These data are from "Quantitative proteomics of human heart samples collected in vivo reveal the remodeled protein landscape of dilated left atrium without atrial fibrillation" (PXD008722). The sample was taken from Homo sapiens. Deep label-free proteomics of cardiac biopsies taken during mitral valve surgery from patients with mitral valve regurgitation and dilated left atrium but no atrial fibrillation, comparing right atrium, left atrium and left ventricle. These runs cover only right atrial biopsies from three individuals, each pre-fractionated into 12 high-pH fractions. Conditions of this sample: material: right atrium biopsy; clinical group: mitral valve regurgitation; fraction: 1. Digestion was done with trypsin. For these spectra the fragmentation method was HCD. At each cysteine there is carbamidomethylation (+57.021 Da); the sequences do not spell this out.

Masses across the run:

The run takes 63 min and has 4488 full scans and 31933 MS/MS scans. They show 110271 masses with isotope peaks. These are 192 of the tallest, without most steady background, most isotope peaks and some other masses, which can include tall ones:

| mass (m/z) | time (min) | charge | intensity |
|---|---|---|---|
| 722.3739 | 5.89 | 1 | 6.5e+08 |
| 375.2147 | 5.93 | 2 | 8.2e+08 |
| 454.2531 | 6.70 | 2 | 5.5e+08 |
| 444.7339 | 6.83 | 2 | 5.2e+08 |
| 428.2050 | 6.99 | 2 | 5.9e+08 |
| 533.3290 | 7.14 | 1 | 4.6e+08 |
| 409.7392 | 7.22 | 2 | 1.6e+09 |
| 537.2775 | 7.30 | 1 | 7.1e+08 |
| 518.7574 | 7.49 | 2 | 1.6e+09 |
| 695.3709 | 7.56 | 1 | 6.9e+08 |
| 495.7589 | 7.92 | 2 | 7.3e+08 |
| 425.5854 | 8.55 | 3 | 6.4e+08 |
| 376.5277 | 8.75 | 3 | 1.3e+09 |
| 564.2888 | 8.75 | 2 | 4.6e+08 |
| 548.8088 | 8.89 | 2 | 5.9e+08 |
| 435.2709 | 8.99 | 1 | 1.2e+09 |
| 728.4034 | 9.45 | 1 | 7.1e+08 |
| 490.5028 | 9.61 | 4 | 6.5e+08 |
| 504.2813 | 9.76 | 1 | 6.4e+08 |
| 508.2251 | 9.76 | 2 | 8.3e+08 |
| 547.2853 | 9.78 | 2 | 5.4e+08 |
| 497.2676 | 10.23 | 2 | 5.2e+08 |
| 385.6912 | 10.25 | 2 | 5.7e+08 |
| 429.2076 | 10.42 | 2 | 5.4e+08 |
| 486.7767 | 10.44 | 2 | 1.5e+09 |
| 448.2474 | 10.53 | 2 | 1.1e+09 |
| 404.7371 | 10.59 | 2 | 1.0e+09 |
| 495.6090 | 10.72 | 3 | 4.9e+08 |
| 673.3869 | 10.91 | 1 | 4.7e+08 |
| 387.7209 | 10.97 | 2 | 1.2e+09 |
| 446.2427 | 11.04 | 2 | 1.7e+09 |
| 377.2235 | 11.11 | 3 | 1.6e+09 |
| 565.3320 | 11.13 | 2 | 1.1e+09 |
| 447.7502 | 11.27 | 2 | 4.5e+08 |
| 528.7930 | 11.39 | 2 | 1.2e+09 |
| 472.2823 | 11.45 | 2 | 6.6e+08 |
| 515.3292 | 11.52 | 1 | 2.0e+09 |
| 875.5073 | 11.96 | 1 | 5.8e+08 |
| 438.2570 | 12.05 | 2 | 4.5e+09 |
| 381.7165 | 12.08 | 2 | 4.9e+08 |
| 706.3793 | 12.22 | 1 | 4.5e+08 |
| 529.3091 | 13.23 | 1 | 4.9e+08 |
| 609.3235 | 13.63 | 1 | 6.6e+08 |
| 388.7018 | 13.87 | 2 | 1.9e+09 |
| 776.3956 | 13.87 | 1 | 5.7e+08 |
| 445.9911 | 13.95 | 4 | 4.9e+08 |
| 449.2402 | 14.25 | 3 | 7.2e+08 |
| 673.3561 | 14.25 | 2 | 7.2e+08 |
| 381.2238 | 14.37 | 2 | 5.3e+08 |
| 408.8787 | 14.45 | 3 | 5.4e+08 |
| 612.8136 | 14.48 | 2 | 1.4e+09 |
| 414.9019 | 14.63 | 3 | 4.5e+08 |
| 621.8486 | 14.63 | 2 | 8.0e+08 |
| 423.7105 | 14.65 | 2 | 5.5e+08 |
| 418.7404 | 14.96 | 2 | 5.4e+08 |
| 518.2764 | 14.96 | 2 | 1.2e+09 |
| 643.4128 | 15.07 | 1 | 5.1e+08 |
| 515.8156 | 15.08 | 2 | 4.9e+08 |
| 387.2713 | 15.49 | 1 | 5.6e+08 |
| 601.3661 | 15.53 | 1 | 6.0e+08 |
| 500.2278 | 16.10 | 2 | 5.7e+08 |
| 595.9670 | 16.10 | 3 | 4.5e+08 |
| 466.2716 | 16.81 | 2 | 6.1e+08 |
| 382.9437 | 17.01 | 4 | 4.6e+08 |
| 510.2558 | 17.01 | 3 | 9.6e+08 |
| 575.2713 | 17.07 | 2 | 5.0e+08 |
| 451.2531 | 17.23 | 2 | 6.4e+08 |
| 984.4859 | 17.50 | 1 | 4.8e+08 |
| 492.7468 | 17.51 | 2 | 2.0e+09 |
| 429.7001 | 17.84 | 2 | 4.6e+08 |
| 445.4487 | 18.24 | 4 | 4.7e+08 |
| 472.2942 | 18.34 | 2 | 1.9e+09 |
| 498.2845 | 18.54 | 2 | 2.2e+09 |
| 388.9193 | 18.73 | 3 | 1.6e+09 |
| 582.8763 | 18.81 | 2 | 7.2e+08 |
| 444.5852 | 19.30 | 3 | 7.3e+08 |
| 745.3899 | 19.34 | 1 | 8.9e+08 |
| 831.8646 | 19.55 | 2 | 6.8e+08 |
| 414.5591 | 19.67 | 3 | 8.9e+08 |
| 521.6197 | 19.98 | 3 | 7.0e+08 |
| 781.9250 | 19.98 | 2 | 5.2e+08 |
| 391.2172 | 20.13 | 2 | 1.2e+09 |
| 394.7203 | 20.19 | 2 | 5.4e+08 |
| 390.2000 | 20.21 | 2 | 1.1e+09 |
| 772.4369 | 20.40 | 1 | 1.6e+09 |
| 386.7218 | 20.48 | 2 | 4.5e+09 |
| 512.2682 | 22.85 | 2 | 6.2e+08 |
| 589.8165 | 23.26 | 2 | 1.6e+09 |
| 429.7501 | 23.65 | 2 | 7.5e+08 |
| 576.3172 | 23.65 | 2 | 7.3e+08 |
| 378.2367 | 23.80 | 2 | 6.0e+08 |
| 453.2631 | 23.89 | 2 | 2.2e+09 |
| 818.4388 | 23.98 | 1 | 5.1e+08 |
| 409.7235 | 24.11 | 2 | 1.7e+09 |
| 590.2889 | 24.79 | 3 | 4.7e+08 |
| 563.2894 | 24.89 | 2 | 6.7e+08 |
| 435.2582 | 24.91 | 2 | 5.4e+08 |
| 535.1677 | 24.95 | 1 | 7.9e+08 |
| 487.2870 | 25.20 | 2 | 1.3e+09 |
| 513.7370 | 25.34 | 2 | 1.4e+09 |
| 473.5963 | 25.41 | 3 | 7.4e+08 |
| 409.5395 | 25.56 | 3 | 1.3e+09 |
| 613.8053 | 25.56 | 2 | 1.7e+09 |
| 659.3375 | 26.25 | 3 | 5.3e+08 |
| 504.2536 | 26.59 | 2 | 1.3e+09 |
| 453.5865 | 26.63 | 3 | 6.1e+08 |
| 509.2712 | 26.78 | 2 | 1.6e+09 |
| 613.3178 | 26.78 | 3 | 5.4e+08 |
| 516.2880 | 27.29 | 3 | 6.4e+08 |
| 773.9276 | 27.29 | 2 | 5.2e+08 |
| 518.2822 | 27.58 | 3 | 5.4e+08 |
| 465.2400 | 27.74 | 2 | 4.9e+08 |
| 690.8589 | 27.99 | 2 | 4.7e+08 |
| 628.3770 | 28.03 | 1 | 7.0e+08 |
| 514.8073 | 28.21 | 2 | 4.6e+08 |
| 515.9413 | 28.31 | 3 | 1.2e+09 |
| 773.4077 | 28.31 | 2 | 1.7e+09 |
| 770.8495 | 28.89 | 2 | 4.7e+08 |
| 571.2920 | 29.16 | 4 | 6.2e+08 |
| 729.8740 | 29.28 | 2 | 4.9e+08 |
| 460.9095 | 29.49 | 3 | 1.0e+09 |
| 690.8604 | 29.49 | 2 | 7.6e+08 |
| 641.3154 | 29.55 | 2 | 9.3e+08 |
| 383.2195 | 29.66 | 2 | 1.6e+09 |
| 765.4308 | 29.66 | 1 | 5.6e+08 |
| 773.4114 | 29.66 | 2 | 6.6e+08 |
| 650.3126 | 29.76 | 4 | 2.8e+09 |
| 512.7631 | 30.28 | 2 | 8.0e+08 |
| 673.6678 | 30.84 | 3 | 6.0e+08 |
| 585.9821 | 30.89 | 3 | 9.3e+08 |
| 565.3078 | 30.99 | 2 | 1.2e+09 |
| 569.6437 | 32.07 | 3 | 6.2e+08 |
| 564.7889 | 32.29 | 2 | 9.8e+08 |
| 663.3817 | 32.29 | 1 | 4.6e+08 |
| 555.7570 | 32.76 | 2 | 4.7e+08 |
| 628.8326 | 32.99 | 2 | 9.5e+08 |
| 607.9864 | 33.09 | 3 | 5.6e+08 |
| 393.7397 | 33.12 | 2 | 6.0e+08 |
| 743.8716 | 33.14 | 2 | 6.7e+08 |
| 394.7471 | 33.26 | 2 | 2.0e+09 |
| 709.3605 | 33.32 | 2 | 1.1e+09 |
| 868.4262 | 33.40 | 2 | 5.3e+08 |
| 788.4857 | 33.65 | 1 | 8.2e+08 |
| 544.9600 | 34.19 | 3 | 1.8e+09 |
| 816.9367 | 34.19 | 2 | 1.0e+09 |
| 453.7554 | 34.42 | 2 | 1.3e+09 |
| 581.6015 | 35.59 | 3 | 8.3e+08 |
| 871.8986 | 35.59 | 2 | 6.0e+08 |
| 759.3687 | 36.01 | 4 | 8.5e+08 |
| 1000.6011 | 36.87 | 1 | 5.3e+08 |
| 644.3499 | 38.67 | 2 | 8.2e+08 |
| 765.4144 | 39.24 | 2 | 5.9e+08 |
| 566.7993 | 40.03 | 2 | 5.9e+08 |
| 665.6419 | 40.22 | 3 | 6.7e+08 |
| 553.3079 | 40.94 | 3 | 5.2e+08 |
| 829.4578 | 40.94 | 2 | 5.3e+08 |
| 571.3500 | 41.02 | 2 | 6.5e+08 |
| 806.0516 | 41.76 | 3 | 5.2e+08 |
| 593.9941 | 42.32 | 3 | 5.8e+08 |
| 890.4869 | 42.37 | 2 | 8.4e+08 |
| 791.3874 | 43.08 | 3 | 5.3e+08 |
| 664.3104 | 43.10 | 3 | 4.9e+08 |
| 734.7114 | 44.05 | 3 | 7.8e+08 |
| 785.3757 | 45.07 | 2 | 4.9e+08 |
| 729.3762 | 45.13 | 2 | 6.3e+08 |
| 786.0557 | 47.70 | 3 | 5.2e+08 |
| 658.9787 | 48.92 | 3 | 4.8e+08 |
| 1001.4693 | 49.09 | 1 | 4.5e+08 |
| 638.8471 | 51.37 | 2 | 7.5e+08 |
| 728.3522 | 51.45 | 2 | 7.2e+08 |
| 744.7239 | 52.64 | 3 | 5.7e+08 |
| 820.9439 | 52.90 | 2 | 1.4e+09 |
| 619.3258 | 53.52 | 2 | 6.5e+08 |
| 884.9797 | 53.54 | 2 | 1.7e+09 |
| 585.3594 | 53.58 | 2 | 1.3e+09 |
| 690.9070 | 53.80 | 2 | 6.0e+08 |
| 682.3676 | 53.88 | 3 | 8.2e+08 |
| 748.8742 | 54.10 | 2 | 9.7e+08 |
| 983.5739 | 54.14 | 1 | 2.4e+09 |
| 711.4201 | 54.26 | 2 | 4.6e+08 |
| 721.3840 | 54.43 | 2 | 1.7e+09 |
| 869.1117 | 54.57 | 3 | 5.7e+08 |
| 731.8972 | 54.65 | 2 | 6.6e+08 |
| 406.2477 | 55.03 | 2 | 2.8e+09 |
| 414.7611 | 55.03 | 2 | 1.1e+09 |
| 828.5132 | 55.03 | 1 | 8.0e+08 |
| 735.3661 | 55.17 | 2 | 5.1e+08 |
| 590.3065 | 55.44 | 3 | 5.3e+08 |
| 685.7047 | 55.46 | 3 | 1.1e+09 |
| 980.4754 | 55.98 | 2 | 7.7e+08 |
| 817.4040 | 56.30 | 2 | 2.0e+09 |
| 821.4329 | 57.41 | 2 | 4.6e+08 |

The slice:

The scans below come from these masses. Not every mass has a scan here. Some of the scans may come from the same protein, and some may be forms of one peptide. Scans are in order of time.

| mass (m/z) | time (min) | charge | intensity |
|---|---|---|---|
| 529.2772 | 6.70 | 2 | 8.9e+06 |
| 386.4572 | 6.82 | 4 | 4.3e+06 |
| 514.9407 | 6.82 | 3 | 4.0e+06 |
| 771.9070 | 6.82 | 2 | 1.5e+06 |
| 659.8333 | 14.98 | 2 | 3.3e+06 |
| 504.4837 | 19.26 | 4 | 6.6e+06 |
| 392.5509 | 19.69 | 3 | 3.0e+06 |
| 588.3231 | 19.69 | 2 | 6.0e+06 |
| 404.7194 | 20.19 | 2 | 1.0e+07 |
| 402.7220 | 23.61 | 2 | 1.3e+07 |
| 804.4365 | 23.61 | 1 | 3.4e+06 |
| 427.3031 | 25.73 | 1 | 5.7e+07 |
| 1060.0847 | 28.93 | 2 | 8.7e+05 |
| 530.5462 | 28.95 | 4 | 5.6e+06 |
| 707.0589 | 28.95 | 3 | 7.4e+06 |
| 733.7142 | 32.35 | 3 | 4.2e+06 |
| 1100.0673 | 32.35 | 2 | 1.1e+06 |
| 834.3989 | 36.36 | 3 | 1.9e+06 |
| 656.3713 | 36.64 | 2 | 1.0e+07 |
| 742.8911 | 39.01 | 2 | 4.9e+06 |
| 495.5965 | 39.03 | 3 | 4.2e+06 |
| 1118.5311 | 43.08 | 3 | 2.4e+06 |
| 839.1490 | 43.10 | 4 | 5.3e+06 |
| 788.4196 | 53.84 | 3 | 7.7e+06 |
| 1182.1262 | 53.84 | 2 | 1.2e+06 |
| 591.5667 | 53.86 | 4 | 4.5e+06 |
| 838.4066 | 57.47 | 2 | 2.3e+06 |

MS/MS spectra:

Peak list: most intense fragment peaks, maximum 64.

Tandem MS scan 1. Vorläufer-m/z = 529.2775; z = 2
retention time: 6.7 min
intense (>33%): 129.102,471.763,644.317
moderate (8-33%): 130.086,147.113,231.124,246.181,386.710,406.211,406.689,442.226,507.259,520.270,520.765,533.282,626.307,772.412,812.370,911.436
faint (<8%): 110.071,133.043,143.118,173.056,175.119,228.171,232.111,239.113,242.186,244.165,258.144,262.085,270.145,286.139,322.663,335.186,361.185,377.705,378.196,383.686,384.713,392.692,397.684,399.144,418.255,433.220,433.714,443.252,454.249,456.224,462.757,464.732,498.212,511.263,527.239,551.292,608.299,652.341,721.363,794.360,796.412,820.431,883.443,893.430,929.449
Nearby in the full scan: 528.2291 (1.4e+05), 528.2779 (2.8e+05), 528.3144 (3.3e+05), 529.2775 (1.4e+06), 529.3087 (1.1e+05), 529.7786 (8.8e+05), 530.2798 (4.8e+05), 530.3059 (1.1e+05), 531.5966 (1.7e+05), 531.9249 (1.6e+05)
Ions assigned: 147.11 (y1 +K); 246.18 (y2 +V); 406.21 (y3 +C); 507.26 (y4 +T); 644.32 (y5 +H); 322.66 (y5^2+); 772.41 (y6 +K); 386.71 (y6^2+); 443.25 (y7^2+ +L); 471.76 (y8^2+ +G); 173.06 (b2 +DG); 286.14 (b3 +L); 551.29 (b5 +KH); 652.34 (b6 +T); 812.37 (b7 +C); 406.69 (b7^2+); 911.44 (b8 +V); 456.22 (b8^2+); 129.10 (y1-H2O); 130.09 (y1-NH3); 228.17 (y2-H2O); 626.31 (y5-H2O); 377.71 (y6-H2O^2+); 378.20 (y6-NH3^2+); 462.76 (y8-H2O^2+); 533.28 (b5-H2O); 794.36 (b7-H2O); 397.68 (b7-H2O^2+); 893.43 (b8-H2O); 258.14 (a3); 883.44 (a8); 520.27 (p-H2O^2+); 520.77 (p-NH3^2+); 239.11 (int(HT)); 242.19 (int(LK)); 262.09 (int(TC)); 399.14 (int(HTC)); 498.21 (int(HTCV)); 527.24 (int(KHTC)); 110.07 (imm(H)); 133.04 (imm(C(cam)))
Proposed sequence: DGLKHTCVK
Certainty: secure, 99%
Lower-ranked matches: nothing close
From: Mitochondrial import inner membrane translocase subunit Tim21 (TIMM21, Q9BVV7)

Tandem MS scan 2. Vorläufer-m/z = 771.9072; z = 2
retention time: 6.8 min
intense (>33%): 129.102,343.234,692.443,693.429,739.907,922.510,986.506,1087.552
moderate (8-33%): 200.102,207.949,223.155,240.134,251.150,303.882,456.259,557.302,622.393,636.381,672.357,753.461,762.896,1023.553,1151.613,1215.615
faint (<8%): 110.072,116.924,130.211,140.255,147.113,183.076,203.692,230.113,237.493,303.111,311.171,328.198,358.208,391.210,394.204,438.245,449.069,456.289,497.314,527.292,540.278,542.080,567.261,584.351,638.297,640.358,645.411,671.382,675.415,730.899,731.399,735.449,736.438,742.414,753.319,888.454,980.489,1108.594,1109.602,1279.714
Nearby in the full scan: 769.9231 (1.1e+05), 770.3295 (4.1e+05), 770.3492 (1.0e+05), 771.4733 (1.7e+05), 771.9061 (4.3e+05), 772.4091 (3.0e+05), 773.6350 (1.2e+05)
Ions assigned: 147.11 (y1 +K); 497.31 (y4 +PRP); 584.35 (y5 +S); 671.38 (y6 +S); 742.41 (y7 +A); 986.51 (y9 +PM[+15.9949]); 1087.55 (y10 +T); 1215.62 (y11 +Q); 672.36 (y12^2+ +K); 200.10 (b2 +AQ); 328.20 (b3 +K); 456.26 (b4 +Q); 557.30 (b5 +T); 129.10 (y1-H2O); 922.51 (y9-CH4SO); 1023.55 (y10-CH4SO); 1151.61 (y11-CH4SO); 1279.71 (y12-CH4SO); 640.36 (y12-CH4SO^2+); 183.08 (b2-NH3); 311.17 (b3-NH3); 438.25 (b4-H2O); 540.28 (b5-NH3); 739.91 (p-CH4SO^2+); 762.90 (p-H2O^2+); 358.21 (int(KQT))
Proposed sequence: AQKQTPM[+15.9949]ASSPRPK
Certainty: secure, 99%
Lower-ranked matches: nothing close
From: Heterochromatin protein 1-binding protein 3 (HP1BP3, Q5SSJ5)

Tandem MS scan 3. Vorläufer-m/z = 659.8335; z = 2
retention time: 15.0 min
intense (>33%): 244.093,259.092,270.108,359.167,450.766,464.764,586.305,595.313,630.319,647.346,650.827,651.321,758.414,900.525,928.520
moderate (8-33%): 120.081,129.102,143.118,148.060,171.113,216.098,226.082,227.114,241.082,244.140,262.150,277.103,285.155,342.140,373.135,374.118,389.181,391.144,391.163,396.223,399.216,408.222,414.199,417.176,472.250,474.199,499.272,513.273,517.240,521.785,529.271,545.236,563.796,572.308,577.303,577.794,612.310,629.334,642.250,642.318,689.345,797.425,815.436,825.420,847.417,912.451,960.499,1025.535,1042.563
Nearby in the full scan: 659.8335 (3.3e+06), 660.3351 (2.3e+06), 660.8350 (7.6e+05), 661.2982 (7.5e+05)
Ions assigned: 148.06 (y1 +E); 277.10 (y2 +E); 391.14 (y3 +N); 689.35 (y6 +KGL); 847.42 (y8 +GT); 960.50 (y9 +I); 244.14 (b2 +SR); 359.17 (b3 +D); 472.25 (b4 +I); 529.27 (b5 +G); 630.32 (b6 +T); 758.41 (b7 +K); 815.44 (b8 +G); 408.22 (b8^2+); 928.52 (b9 +L); 464.76 (b9^2+); 1042.56 (b10 +N); 521.79 (b10^2+); 586.31 (b11^2+ +E); 259.09 (y2-H2O); 373.14 (y3-H2O); 374.12 (y3-NH3); 227.11 (b2-NH3); 342.14 (b3-NH3); 612.31 (b6-H2O); 797.43 (b8-H2O); 399.22 (b8-H2O^2+); 1025.54 (b10-NH3); 513.27 (b10-NH3^2+); 577.30 (b11-H2O^2+); 577.79 (b11-NH3^2+); 900.53 (a9); 650.83 (p-H2O^2+); 651.32 (p-NH3^2+); 143.12 (int(IG-CO)); 171.11 (int(IG)); 216.10 (int(NE-CO)); 226.08 (int(NE-H2O)); 244.09 (int(NE)); 285.16 (int(GLN)); 414.20 (int(GLNE))
Proposed sequence: SRDIGTKGLNEE
Certainty: secure, 99%
Lower-ranked matches: nothing close
From: Myosin-7 (MYH7, P12883)

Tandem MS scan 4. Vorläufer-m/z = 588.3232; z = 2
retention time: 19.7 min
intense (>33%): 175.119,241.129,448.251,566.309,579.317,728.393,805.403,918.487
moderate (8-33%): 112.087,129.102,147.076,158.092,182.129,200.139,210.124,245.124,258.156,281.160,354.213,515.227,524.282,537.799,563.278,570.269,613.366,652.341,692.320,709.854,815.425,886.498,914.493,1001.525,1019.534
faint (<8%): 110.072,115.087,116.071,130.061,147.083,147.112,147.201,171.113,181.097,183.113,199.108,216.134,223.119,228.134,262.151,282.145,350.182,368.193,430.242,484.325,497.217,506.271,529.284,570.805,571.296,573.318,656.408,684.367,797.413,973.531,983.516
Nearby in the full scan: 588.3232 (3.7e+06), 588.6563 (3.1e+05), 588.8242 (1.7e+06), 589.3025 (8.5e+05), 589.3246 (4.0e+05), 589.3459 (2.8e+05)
Ions assigned: 175.12 (y1 +R); 262.15 (y2 +S); 448.25 (y4 +SV); 563.28 (y5 +D); 282.15 (y5^2+); 692.32 (y6 +E); 805.40 (y7 +L); 918.49 (y8 +L); 537.80 (y9^2+ +R); 258.16 (b2 +TR); 484.33 (b4 +LL); 613.37 (b5 +E); 728.39 (b6 +D); 815.43 (b7 +S); 914.49 (b8 +V); 1001.53 (b9 +S); 158.09 (y1-NH3); 245.12 (y2-NH3); 430.24 (y4-H2O); 529.28 (y9-NH3^2+); 241.13 (b2-NH3); 354.21 (b3-NH3); 797.41 (b7-H2O); 983.52 (b9-H2O); 886.50 (a8); 973.53 (a9); 579.32 (p-H2O^2+); 112.09 (imm(R-NH3))
Proposed sequence: TRLLEDSVSR
Certainty: secure, 99%
Lower-ranked matches: nothing close
From: Paralemmin-1 (PALM, O75781)

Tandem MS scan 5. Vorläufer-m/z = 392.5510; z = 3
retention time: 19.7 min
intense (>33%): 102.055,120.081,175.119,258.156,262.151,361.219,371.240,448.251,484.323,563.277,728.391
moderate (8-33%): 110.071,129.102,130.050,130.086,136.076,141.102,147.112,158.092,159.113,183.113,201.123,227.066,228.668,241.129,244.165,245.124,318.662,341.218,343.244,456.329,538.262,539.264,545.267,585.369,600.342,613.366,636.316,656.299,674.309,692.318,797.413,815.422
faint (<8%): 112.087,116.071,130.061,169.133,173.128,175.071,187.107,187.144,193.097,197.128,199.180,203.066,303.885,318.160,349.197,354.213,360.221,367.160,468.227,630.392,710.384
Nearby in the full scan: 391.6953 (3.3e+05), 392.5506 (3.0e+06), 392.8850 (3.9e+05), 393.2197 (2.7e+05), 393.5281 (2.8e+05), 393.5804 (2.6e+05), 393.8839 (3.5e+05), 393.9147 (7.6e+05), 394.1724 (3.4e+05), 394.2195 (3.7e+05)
The same neutral mass as scan 4, at another charge and at about the same time. Recurring here: that scan's b5, b6, b7, y1, y2, y4, y5 and y6.
Ions assigned: 175.12 (y1 +R); 262.15 (y2 +S); 361.22 (y3 +V); 448.25 (y4 +S); 563.28 (y5 +D); 692.32 (y6 +E); 258.16 (b2 +TR); 371.24 (b3 +L); 484.32 (b4 +L); 613.37 (b5 +E); 728.39 (b6 +D); 815.42 (b7 +S); 158.09 (y1-NH3); 245.12 (y2-NH3); 545.27 (y5-H2O); 674.31 (y6-H2O); 241.13 (b2-NH3); 354.21 (b3-NH3); 710.38 (b6-H2O); 797.41 (b7-H2O); 343.24 (a3); 456.33 (a4); 585.37 (a5); 159.11 (int(SV-CO)); 175.07 (int(DS-CO)); 187.11 (int(SV)); 203.07 (int(DS)); 102.06 (imm(E)); 112.09 (imm(R-NH3))
Proposed sequence: TRLLEDSVSR
Certainty: secure, 99%
Lower-ranked matches: nothing close
From: Paralemmin-1 (PALM, O75781)

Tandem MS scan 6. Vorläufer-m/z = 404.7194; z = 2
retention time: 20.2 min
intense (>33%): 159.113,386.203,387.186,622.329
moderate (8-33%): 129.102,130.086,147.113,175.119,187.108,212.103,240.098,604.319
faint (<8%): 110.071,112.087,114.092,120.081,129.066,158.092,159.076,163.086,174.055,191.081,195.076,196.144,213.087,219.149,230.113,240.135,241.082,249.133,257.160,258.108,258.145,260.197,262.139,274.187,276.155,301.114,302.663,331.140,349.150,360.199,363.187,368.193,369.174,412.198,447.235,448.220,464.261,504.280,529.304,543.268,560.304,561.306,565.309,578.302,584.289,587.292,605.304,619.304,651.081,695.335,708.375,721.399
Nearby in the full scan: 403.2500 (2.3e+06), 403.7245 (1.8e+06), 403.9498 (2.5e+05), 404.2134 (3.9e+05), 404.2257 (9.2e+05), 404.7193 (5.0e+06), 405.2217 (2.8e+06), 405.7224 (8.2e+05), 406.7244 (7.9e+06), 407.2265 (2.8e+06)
Ions assigned: 175.12 (y1 +R); 274.19 (y2 +V); 464.26 (y3 +W[+3.9949]); 565.31 (y4 +T); 622.33 (y5 +G); 721.40 (y6 +V); 187.11 (b2 +SV); 158.09 (y1-NH3); 257.16 (y2-NH3); 447.24 (y3-NH3); 604.32 (y5-H2O); 605.30 (y5-NH3); 302.66 (y5-H2O^2+); 159.11 (a2); 159.08 (int(GT)); 240.14 (int(VGT-H2O)); 258.15 (int(VGT)); 331.14 (int(GTW[+3.9949]-H2O)); 349.15 (int(GTW[+3.9949])); 448.22 (int(VGTW[+3.9949])); 112.09 (imm(R-NH3))
Proposed sequence: SVGTW[+3.9949]VR
Certainty: probable, 90%
Lower-ranked matches: nothing close
From: KN motif and ankyrin repeat domain-containing protein 2 (KANK2, Q63ZY3)

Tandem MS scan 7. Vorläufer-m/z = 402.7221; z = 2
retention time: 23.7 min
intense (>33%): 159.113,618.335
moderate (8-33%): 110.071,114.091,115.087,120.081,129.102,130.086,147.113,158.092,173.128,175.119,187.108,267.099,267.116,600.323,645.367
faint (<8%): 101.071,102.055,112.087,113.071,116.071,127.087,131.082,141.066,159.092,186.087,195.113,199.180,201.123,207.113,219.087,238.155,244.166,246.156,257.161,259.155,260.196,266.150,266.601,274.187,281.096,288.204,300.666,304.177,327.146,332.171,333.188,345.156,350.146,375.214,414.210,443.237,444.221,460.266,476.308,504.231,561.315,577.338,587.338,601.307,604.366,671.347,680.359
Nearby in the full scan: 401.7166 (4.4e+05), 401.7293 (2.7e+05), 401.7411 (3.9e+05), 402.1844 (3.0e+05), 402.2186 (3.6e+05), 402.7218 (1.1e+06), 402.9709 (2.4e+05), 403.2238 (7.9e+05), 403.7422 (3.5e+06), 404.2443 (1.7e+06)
Compared with scan 6, the neutral mass is about 3.99 Da lighter. The peaks in common include that scan's b2, y1 and y2. Moved by the same mass: scan 6's y3 to 460.27, y4 to 561.32, y5 to 618.34.
Ions assigned: 175.12 (y1 +R); 274.19 (y2 +V); 460.27 (y3 +W); 561.32 (y4 +T); 618.34 (y5 +G); 187.11 (b2 +SV); 158.09 (y1-NH3); 257.16 (y2-NH3); 443.24 (y3-NH3); 600.32 (y5-H2O); 601.31 (y5-NH3); 300.67 (y5-H2O^2+); 159.11 (a2); 327.15 (int(GTW-H2O)); 345.16 (int(GTW)); 444.22 (int(VGTW)); 112.09 (imm(R-NH3)); 159.09 (imm(W))
Proposed sequence: SVGTWVR
Certainty: secure, 99%
Lower-ranked matches: nothing close
From: KN motif and ankyrin repeat domain-containing protein 2 (KANK2, Q63ZY3)

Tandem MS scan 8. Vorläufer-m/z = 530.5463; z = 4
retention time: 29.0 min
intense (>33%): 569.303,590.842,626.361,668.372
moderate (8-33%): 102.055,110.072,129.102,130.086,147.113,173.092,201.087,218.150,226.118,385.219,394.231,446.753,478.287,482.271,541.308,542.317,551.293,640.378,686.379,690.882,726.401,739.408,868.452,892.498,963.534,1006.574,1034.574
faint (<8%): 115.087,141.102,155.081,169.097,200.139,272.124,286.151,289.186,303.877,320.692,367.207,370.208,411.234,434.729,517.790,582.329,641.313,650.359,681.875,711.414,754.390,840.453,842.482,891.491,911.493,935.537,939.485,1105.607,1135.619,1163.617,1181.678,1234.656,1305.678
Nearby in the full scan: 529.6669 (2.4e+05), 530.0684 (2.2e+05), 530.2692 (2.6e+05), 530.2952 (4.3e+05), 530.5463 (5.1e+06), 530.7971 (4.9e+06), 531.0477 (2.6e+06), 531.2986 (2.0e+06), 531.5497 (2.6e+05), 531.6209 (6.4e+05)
Ions assigned: 147.11 (y1 +K); 218.15 (y2 +A); 289.19 (y3 +A); 686.38 (y8); 842.48 (y9 +R); 478.29 (y10^2+ +L); 542.32 (y11^2+ +Q); 590.84 (y12^2+ +P); 394.23 (y12^3+); 626.36 (y13^2+ +A); 690.88 (y14^2+ +E); 726.40 (y15^2+ +A); 286.15 (b2 +ER); 385.22 (b3 +V); 482.27 (b4 +P); 569.30 (b5 +S); 668.37 (b6 +V); 739.41 (b7 +A); 370.21 (b7^2+); 868.45 (b8 +E); 434.73 (b8^2+); 939.49 (b9 +A); 129.10 (y1-H2O); 130.09 (y1-NH3); 200.14 (y2-H2O); 582.33 (y12-NH3^2+); 681.88 (y14-H2O^2+); 367.21 (b3-H2O); 551.29 (b5-H2O); 650.36 (b6-H2O); 102.06 (a1); 541.31 (a5); 640.38 (a6); 711.41 (a7); 840.45 (a8); 911.49 (a9); 141.10 (int(AP-CO)); 155.08 (int(TA-H2O)); 169.10 (int(AP)); 173.09 (int(TA)); 201.09 (int(AE)); 226.12 (int(PQ)); 272.12 (int(AEA))
Proposed sequence: ERVPSVAEAPQLRPAGTAAAK
Certainty: secure, 99%
Lower-ranked matches: nothing close
From: KN motif and ankyrin repeat domain-containing protein 2 (KANK2, Q63ZY3)

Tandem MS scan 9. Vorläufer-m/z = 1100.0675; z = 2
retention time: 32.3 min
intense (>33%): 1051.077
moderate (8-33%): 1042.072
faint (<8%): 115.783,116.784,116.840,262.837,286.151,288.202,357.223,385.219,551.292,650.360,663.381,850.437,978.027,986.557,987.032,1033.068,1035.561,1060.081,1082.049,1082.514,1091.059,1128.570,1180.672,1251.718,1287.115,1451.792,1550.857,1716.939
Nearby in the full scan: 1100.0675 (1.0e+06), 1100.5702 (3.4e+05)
Ions assigned: 1180.67 (y12); 1251.72 (y13 +A); 1451.79 (y15 +AE); 1550.86 (y16 +V); 1035.56 (y20^2+); 286.15 (b2 +ER); 385.22 (b3 +V); 1716.94 (y18-H3PO4); 986.56 (y20-H3PO4^2+); 551.29 (b5-H3PO4); 650.36 (b6-H3PO4); 850.44 (b8-H3PO4); 978.03 (b20-H3PO4^2+); 357.22 (a3); 1051.08 (p-H3PO4^2+); 1091.06 (p-H2O^2+)
Proposed sequence: ERVPS[+79.9663]VAEAPQLRPAGTAAAK
Certainty: probable, 90%
Lower-ranked matches: nothing close
From: KN motif and ankyrin repeat domain-containing protein 2 (KANK2, Q63ZY3)

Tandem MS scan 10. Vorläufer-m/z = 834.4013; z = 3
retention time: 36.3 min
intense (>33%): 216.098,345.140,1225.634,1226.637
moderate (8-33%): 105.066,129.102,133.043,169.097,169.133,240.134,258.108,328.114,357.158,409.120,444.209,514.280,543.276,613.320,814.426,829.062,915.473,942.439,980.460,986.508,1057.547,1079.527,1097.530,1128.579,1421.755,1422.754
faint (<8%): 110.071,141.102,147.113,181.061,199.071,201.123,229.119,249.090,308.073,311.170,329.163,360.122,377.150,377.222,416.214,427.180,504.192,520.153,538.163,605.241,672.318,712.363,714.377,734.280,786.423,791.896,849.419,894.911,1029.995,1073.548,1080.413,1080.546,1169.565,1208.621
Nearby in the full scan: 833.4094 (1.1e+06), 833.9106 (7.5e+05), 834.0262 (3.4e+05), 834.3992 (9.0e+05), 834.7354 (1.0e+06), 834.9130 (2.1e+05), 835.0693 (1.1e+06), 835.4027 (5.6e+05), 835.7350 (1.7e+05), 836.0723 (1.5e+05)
Ions assigned: 147.11 (y1 +K); 377.22 (y3 +MV); 514.28 (y4 +H); 814.43 (y7 +SNV); 915.47 (y8 +T); 986.51 (y9 +A); 1057.55 (y10 +A); 1128.58 (y11 +A); 1225.63 (y12 +P); 613.32 (y12^2+); 1421.76 (y14 +PV); 216.10 (b2 +SQ); 345.14 (b3 +E); 444.21 (b4 +V); 543.28 (b5 +V); 672.32 (b6 +E); 129.10 (y1-H2O); 199.07 (b2-NH3); 328.11 (b3-NH3); 427.18 (b4-NH3); 416.21 (a4); 141.10 (int(PA-CO)); 169.10 (int(PA)); 201.12 (int(EV-CO)); 229.12 (int(EV)); 240.13 (int(PAA)); 249.09 (int(TM[+15.9949])); 258.11 (int(QE)); 308.07 (int(M[+15.9949]C)); 311.17 (int(PAAA)); 357.16 (int(CPV)); 409.12 (int(TM[+15.9949]C)); 504.19 (int(M[+15.9949]CPV)); 538.16 (int(ETM[+15.9949]C)); 110.07 (imm(H)); 133.04 (imm(C(cam))); 1226.64 (y12 M+1); 1422.75 (y14 M+1)
Proposed sequence: SQEVVETM[+15.9949]CPVPAAATSNVHMVK
Certainty: secure, 99%
Lower-ranked matches: nothing close
From: KN motif and ankyrin repeat domain-containing protein 2 (KANK2, Q63ZY3)

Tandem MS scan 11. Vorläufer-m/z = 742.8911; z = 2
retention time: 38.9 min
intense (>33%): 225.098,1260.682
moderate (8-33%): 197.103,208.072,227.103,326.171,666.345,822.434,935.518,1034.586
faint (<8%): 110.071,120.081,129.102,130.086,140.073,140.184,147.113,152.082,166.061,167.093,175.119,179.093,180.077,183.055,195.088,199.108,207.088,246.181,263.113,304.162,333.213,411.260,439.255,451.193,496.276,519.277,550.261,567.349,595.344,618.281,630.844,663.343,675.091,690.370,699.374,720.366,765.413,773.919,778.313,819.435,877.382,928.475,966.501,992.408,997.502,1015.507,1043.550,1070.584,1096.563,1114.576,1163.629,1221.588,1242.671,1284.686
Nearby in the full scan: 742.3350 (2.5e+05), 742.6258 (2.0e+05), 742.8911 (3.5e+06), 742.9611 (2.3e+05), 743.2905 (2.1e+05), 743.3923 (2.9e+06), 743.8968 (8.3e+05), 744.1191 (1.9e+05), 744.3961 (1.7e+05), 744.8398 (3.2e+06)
Ions assigned: 147.11 (y1 +K); 246.18 (y2 +V); 333.21 (y3 +S); 519.28 (y5 +GE); 666.35 (y6 +F); 765.41 (y7 +V); 822.43 (y8 +G); 935.52 (y9 +I); 1034.59 (y10 +V); 1163.63 (y11 +E); 1260.68 (y12 +P); 630.84 (y12^2+); 699.37 (y13^2+ +H); 225.10 (b2 +SH); 451.19 (b4 +PE); 550.26 (b5 +V); 663.34 (b6 +I); 720.37 (b7 +G); 819.44 (b8 +V); 966.50 (b9 +F); 129.10 (y1-H2O); 130.09 (y1-NH3); 1242.67 (y12-H2O); 690.37 (y13-H2O^2+); 207.09 (b2-H2O); 1221.59 (b12-H2O); 197.10 (a2); 199.11 (int(PE-CO)); 227.10 (int(PE)); 326.17 (int(PEV)); 439.26 (int(PEVI)); 496.28 (int(PEVIG)); 595.34 (int(PEVIGV)); 110.07 (imm(H)); 120.08 (imm(F))
Proposed sequence: SHPEVIGVFGESVK
Certainty: secure, 99%
Lower-ranked matches: nothing close
From: Mitochondrial import inner membrane translocase subunit Tim21 (TIMM21, Q9BVV7)

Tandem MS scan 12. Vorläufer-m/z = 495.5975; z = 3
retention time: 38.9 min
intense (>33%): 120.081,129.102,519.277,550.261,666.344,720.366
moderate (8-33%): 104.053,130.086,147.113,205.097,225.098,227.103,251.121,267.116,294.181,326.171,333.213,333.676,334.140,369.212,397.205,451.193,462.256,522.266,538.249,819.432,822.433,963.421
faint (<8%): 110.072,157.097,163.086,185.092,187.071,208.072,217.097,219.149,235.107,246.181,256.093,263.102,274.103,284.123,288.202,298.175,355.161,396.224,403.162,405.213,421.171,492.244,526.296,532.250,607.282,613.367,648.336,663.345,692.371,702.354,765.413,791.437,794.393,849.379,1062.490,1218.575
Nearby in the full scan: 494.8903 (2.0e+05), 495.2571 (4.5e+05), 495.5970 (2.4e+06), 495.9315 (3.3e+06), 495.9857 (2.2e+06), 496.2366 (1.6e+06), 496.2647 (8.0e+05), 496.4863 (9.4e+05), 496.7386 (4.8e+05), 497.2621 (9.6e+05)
Same neutral mass as scan 11, in a different charge state and at about the same time. The peaks in common include scan 11's b8, y1, y2, y3, y5, y6, y7 and y8.
Ions assigned: 147.11 (y1 +K); 246.18 (y2 +V); 333.21 (y3 +S); 462.26 (y4 +E); 519.28 (y5 +G); 666.34 (y6 +F); 333.68 (y6^2+); 765.41 (y7 +V); 822.43 (y8 +G); 225.10 (b2 +SH); 451.19 (b4 +PE); 550.26 (b5 +V); 663.35 (b6 +I); 720.37 (b7 +G); 819.43 (b8 +V); 129.10 (y1-H2O); 130.09 (y1-NH3); 648.34 (y6-H2O); 217.10 (b4-H2O^2+); 532.25 (b5-H2O); 702.35 (b7-H2O); 522.27 (a5); 692.37 (a7); 791.44 (a8); 157.10 (int(GV)); 187.07 (int(GE)); 205.10 (int(FG)); 227.10 (int(PE)); 256.09 (int(GES-H2O)); 274.10 (int(GES)); 326.17 (int(PEV)); 334.14 (int(FGE)); 421.17 (int(FGES)); 110.07 (imm(H)); 120.08 (imm(F))
Proposed sequence: SHPEVIGVFGESVK
Certainty: secure, 99%
Lower-ranked matches: nothing close
From: Mitochondrial import inner membrane translocase subunit Tim21 (TIMM21, Q9BVV7)

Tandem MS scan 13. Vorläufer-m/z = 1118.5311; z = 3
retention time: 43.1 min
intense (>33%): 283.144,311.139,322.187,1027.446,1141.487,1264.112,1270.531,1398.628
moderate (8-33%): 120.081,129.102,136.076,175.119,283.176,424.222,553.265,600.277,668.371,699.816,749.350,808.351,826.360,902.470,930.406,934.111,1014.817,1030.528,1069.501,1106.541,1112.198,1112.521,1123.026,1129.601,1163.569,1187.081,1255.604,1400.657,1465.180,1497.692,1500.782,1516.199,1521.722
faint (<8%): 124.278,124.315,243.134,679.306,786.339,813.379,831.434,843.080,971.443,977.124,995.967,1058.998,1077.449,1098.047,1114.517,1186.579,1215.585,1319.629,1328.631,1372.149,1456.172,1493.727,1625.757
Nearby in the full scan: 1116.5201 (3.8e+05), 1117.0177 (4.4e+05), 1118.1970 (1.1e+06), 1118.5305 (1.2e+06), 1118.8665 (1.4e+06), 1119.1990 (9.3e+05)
Ions assigned: 175.12 (y1 +R); 322.19 (y2 +F); 600.28 (y4 +YD); 786.34 (y6 +GE); 1027.45 (y9 +PGS); 1141.49 (y10 +N); 1270.53 (y11 +E); 1398.63 (y12 +K); 699.82 (y12^2+); 1497.69 (y13 +V); 749.35 (y13^2+); 1625.76 (y14 +Q); 813.38 (y14^2+); 1059.00 (y19^2+); 1123.03 (y20^2+ +Q); 1187.08 (y21^2+ +K); 1215.59 (y22^2+ +G); 1264.11 (y23^2+ +P); 1328.63 (y24^2+ +E); 1372.15 (y25^2+ +S); 1400.66 (y26^2+ +G); 1465.18 (y27^2+ +E); 977.12 (y27^3+); 1521.72 (y28^2+ +I); 1014.82 (y28^3+); 311.14 (b2 +FY); 424.22 (b3 +I); 553.27 (b4 +E); 826.36 (b7 +GSE); 1493.73 (b14); 1106.54 (b20^2+); 1163.57 (b21^2+ +N); 1516.20 (b28^2+); 971.44 (y17-NH3^2+); 1114.52 (y20-NH3^2+); 1255.60 (y23-NH3^2+); 1319.63 (y24-H2O^2+); 1456.17 (y27-H2O^2+); 679.31 (b6-H2O); 808.35 (b7-H2O); 283.14 (a2); 1112.20 (p-H2O^3+); 1112.52 (p-NH3^3+); 243.13 (int(IE)); 283.18 (int(PGK)); 120.08 (imm(F)); 136.08 (imm(Y))
Proposed sequence: FYIEGSEPGKQGTVYAQVKENPGSGEYDFR via the M+1 peak
Certainty: secure, 99%
Lower-ranked matches: nothing close
From: Mitochondrial import inner membrane translocase subunit Tim21 (TIMM21, Q9BVV7)

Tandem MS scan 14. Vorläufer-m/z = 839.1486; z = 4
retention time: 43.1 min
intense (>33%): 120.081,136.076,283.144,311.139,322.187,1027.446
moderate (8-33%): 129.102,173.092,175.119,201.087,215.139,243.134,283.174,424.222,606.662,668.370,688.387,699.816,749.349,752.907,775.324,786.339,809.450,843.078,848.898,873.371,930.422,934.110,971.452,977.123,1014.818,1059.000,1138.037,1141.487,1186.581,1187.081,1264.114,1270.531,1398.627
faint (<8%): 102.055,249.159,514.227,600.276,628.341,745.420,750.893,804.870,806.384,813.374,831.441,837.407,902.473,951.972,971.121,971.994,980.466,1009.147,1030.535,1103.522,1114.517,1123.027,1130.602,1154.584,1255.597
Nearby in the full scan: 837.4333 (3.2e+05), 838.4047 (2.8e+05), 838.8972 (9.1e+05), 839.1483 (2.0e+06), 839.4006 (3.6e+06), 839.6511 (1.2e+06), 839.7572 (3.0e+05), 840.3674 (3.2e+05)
Ions assigned: 175.12 (y1 +R); 322.19 (y2 +F); 600.28 (y4 +YD); 786.34 (y6 +GE); 873.37 (y7 +S); 1027.45 (y9 +PG); 514.23 (y9^2+); 1141.49 (y10 +N); 1270.53 (y11 +E); 1398.63 (y12 +K); 699.82 (y12^2+); 749.35 (y13^2+ +V); 813.37 (y14^2+ +Q); 848.90 (y15^2+ +A); 930.42 (y16^2+ +Y); 1059.00 (y19^2+ +GTV); 1123.03 (y20^2+ +Q); 1187.08 (y21^2+ +K); 1264.11 (y23^2+ +PG); 843.08 (y23^3+); 934.11 (y26^3+ +GSE); 977.12 (y27^3+ +E); 1014.82 (y28^3+ +I); 311.14 (b2 +FY); 424.22 (b3 +I); 804.87 (y14-NH3^2+); 971.45 (y17-NH3^2+); 1114.52 (y20-NH3^2+); 1255.60 (y23-NH3^2+); 283.14 (a2); 215.14 (int(IE-CO)); 243.13 (int(IE)); 283.17 (int(PGK)); 102.06 (imm(E)); 120.08 (imm(F)); 136.08 (imm(Y))
Proposed sequence: FYIEGSEPGKQGTVYAQVKENPGSGEYDFR via the M+1 peak
Certainty: secure, 99%
Lower-ranked matches: nothing close
From: Mitochondrial import inner membrane translocase subunit Tim21 (TIMM21, Q9BVV7)

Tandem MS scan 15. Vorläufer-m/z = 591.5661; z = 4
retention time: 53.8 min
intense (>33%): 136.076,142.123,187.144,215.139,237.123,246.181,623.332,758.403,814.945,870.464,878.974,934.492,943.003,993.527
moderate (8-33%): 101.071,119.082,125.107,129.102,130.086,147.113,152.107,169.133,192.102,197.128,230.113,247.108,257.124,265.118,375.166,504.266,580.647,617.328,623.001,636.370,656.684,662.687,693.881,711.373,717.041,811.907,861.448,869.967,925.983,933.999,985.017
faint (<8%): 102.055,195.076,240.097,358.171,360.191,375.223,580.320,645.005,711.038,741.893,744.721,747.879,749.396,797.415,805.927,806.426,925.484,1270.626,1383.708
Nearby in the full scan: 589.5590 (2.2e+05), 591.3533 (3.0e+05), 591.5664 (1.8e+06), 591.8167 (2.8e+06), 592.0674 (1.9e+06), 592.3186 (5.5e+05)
Ions assigned: 147.11 (y1 +K); 246.18 (y2 +V); 375.22 (y3 +E); 504.27 (y4 +E); 636.37 (y10^2+); 693.88 (y11^2+ +D); 758.40 (y12^2+ +E); 814.95 (y13^2+ +L); 878.97 (y14^2+ +Q); 943.00 (y15^2+ +Q); 993.53 (y16^2+ +T); 662.69 (y16^3+); 717.04 (y17^3+ +Y); 215.14 (b2 +LT); 129.10 (y1-H2O); 130.09 (y1-NH3); 749.40 (y12-H2O^2+); 806.43 (y13-NH3^2+); 869.97 (y14-H2O^2+); 870.46 (y14-NH3^2+); 934.00 (y15-H2O^2+); 934.49 (y15-NH3^2+); 985.02 (y16-NH3^2+); 197.13 (b2-H2O); 360.19 (b3-H2O); 187.14 (a2); 230.11 (int(TQ)); 237.12 (int(TY-CO)); 247.11 (int(TY-H2O)); 257.12 (int(QQ)); 265.12 (int(TY)); 358.17 (int(TQQ)); 101.07 (imm(Q)); 102.06 (imm(E)); 136.08 (imm(Y))
Proposed sequence: LTYTQQLEDLKRQLEEEVK
Certainty: secure, 99%
Lower-ranked matches: nothing close
From: Myosin-7 (MYH7, P12883)

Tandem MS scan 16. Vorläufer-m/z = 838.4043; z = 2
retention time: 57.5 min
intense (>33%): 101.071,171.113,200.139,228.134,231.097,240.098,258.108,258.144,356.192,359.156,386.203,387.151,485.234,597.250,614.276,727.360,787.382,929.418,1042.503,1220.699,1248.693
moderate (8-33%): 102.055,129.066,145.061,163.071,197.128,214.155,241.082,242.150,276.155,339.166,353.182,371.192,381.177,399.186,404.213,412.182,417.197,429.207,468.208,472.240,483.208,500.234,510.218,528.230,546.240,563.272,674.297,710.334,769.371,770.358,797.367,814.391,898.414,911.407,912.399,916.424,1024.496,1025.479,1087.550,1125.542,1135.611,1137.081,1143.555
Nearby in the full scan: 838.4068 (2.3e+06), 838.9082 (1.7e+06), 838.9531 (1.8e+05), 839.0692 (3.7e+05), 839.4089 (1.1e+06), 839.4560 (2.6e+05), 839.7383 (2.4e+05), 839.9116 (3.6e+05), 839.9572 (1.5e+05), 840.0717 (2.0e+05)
Ions assigned: 163.07 (y2 +GS); 276.16 (y3 +L); 404.21 (y4 +Q); 228.13 (b2 +NL); 356.19 (b3 +Q); 485.23 (b4 +E); 614.28 (b5 +E); 727.36 (b6 +I); 814.39 (b7 +S); 929.42 (b8 +D); 1042.50 (b9 +L); 1143.56 (b10 +T); 145.06 (y2-H2O); 258.14 (y3-H2O); 386.20 (y4-H2O); 339.17 (b3-NH3); 468.21 (b4-NH3); 597.25 (b5-NH3); 710.33 (b6-NH3); 797.37 (b7-NH3); 911.41 (b8-H2O); 912.40 (b8-NH3); 1024.50 (b9-H2O); 1025.48 (b9-NH3); 1125.54 (b10-H2O); 200.14 (a2); 171.11 (int(LG)); 214.16 (int(LQ-CO)); 231.10 (int(TE)); 240.10 (int(QE-H2O)); 242.15 (int(LQ)); 258.11 (int(QE)); 353.18 (int(LQE-H2O)); 359.16 (int(TEQ)); 371.19 (int(LQE)); 387.15 (int(QEE)); 417.20 (int(SDLT)); 472.24 (int(LTEQ)); 500.23 (int(LQEE)); 101.07 (imm(Q)); 102.06 (imm(E))
Proposed sequence: NLQEEISDLTEQLGS
Certainty: secure, 99%
Lower-ranked matches: nothing close
From: Myosin-7 (MYH7, P12883)

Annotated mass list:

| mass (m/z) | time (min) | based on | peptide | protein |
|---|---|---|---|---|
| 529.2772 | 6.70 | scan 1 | DGLKHTCVK | TIMM21 |
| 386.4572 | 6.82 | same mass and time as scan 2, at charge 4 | AQKQTPM[+15.9949]ASSPRPK | HP1BP3 |
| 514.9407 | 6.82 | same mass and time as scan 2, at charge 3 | AQKQTPM[+15.9949]ASSPRPK | HP1BP3 |
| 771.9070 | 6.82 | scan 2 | AQKQTPM[+15.9949]ASSPRPK | HP1BP3 |
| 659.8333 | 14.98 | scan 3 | SRDIGTKGLNEE | MYH7 |
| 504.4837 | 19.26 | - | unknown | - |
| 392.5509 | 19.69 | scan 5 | TRLLEDSVSR | PALM |
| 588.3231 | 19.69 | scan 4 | TRLLEDSVSR | PALM |
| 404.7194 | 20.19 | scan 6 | SVGTW[+3.9949]VR | KANK2 |
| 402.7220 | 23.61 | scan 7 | SVGTWVR | KANK2 |
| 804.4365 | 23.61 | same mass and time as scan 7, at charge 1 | SVGTWVR | KANK2 |
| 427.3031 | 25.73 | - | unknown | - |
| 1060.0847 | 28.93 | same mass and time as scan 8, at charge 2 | ERVPSVAEAPQLRPAGTAAAK | KANK2 |
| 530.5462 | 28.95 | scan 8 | ERVPSVAEAPQLRPAGTAAAK | KANK2 |
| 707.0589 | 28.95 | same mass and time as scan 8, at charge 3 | ERVPSVAEAPQLRPAGTAAAK | KANK2 |
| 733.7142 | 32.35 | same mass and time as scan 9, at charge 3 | ERVPS[+79.9663]VAEAPQLRPAGTAAAK | KANK2 |
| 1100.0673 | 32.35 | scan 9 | ERVPS[+79.9663]VAEAPQLRPAGTAAAK | KANK2 |
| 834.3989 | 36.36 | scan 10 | SQEVVETM[+15.9949]CPVPAAATSNVHMVK | KANK2 |
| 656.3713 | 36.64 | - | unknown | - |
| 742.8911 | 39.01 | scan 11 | SHPEVIGVFGESVK | TIMM21 |
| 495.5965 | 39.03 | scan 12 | SHPEVIGVFGESVK | TIMM21 |
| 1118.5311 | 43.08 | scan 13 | FYIEGSEPGKQGTVYAQVKENPGSGEYDFR via the M+1 peak | TIMM21 |
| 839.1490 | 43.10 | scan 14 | FYIEGSEPGKQGTVYAQVKENPGSGEYDFR via the M+1 peak | TIMM21 |
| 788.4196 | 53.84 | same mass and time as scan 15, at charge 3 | LTYTQQLEDLKRQLEEEVK | MYH7 |
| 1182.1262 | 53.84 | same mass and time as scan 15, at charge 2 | LTYTQQLEDLKRQLEEEVK | MYH7 |
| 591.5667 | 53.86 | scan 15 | LTYTQQLEDLKRQLEEEVK | MYH7 |
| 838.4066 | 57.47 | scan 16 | NLQEEISDLTEQLGS | MYH7 |

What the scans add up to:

- Scans 1, 11, 12, 13 and 14: 3 peptides of Mitochondrial import inner membrane translocase subunit Tim21 (TIMM21, Q9BVV7). These scans cover residues 151-164 and 186-224 of its 248 residues.
- Scans 3, 15 and 16: 3 peptides of Myosin-7 (MYH7, P12883). These scans cover residues 1306-1324, 1504-1518 and 1924-1935 of its 1935 residues.
- Scans 6, 7, 8, 9 and 10: 3 peptides of KN motif and ankyrin repeat domain-containing protein 2 (KANK2, Q63ZY3). These scans cover residues 266-272, 381-403 and 536-556 of its 851 residues.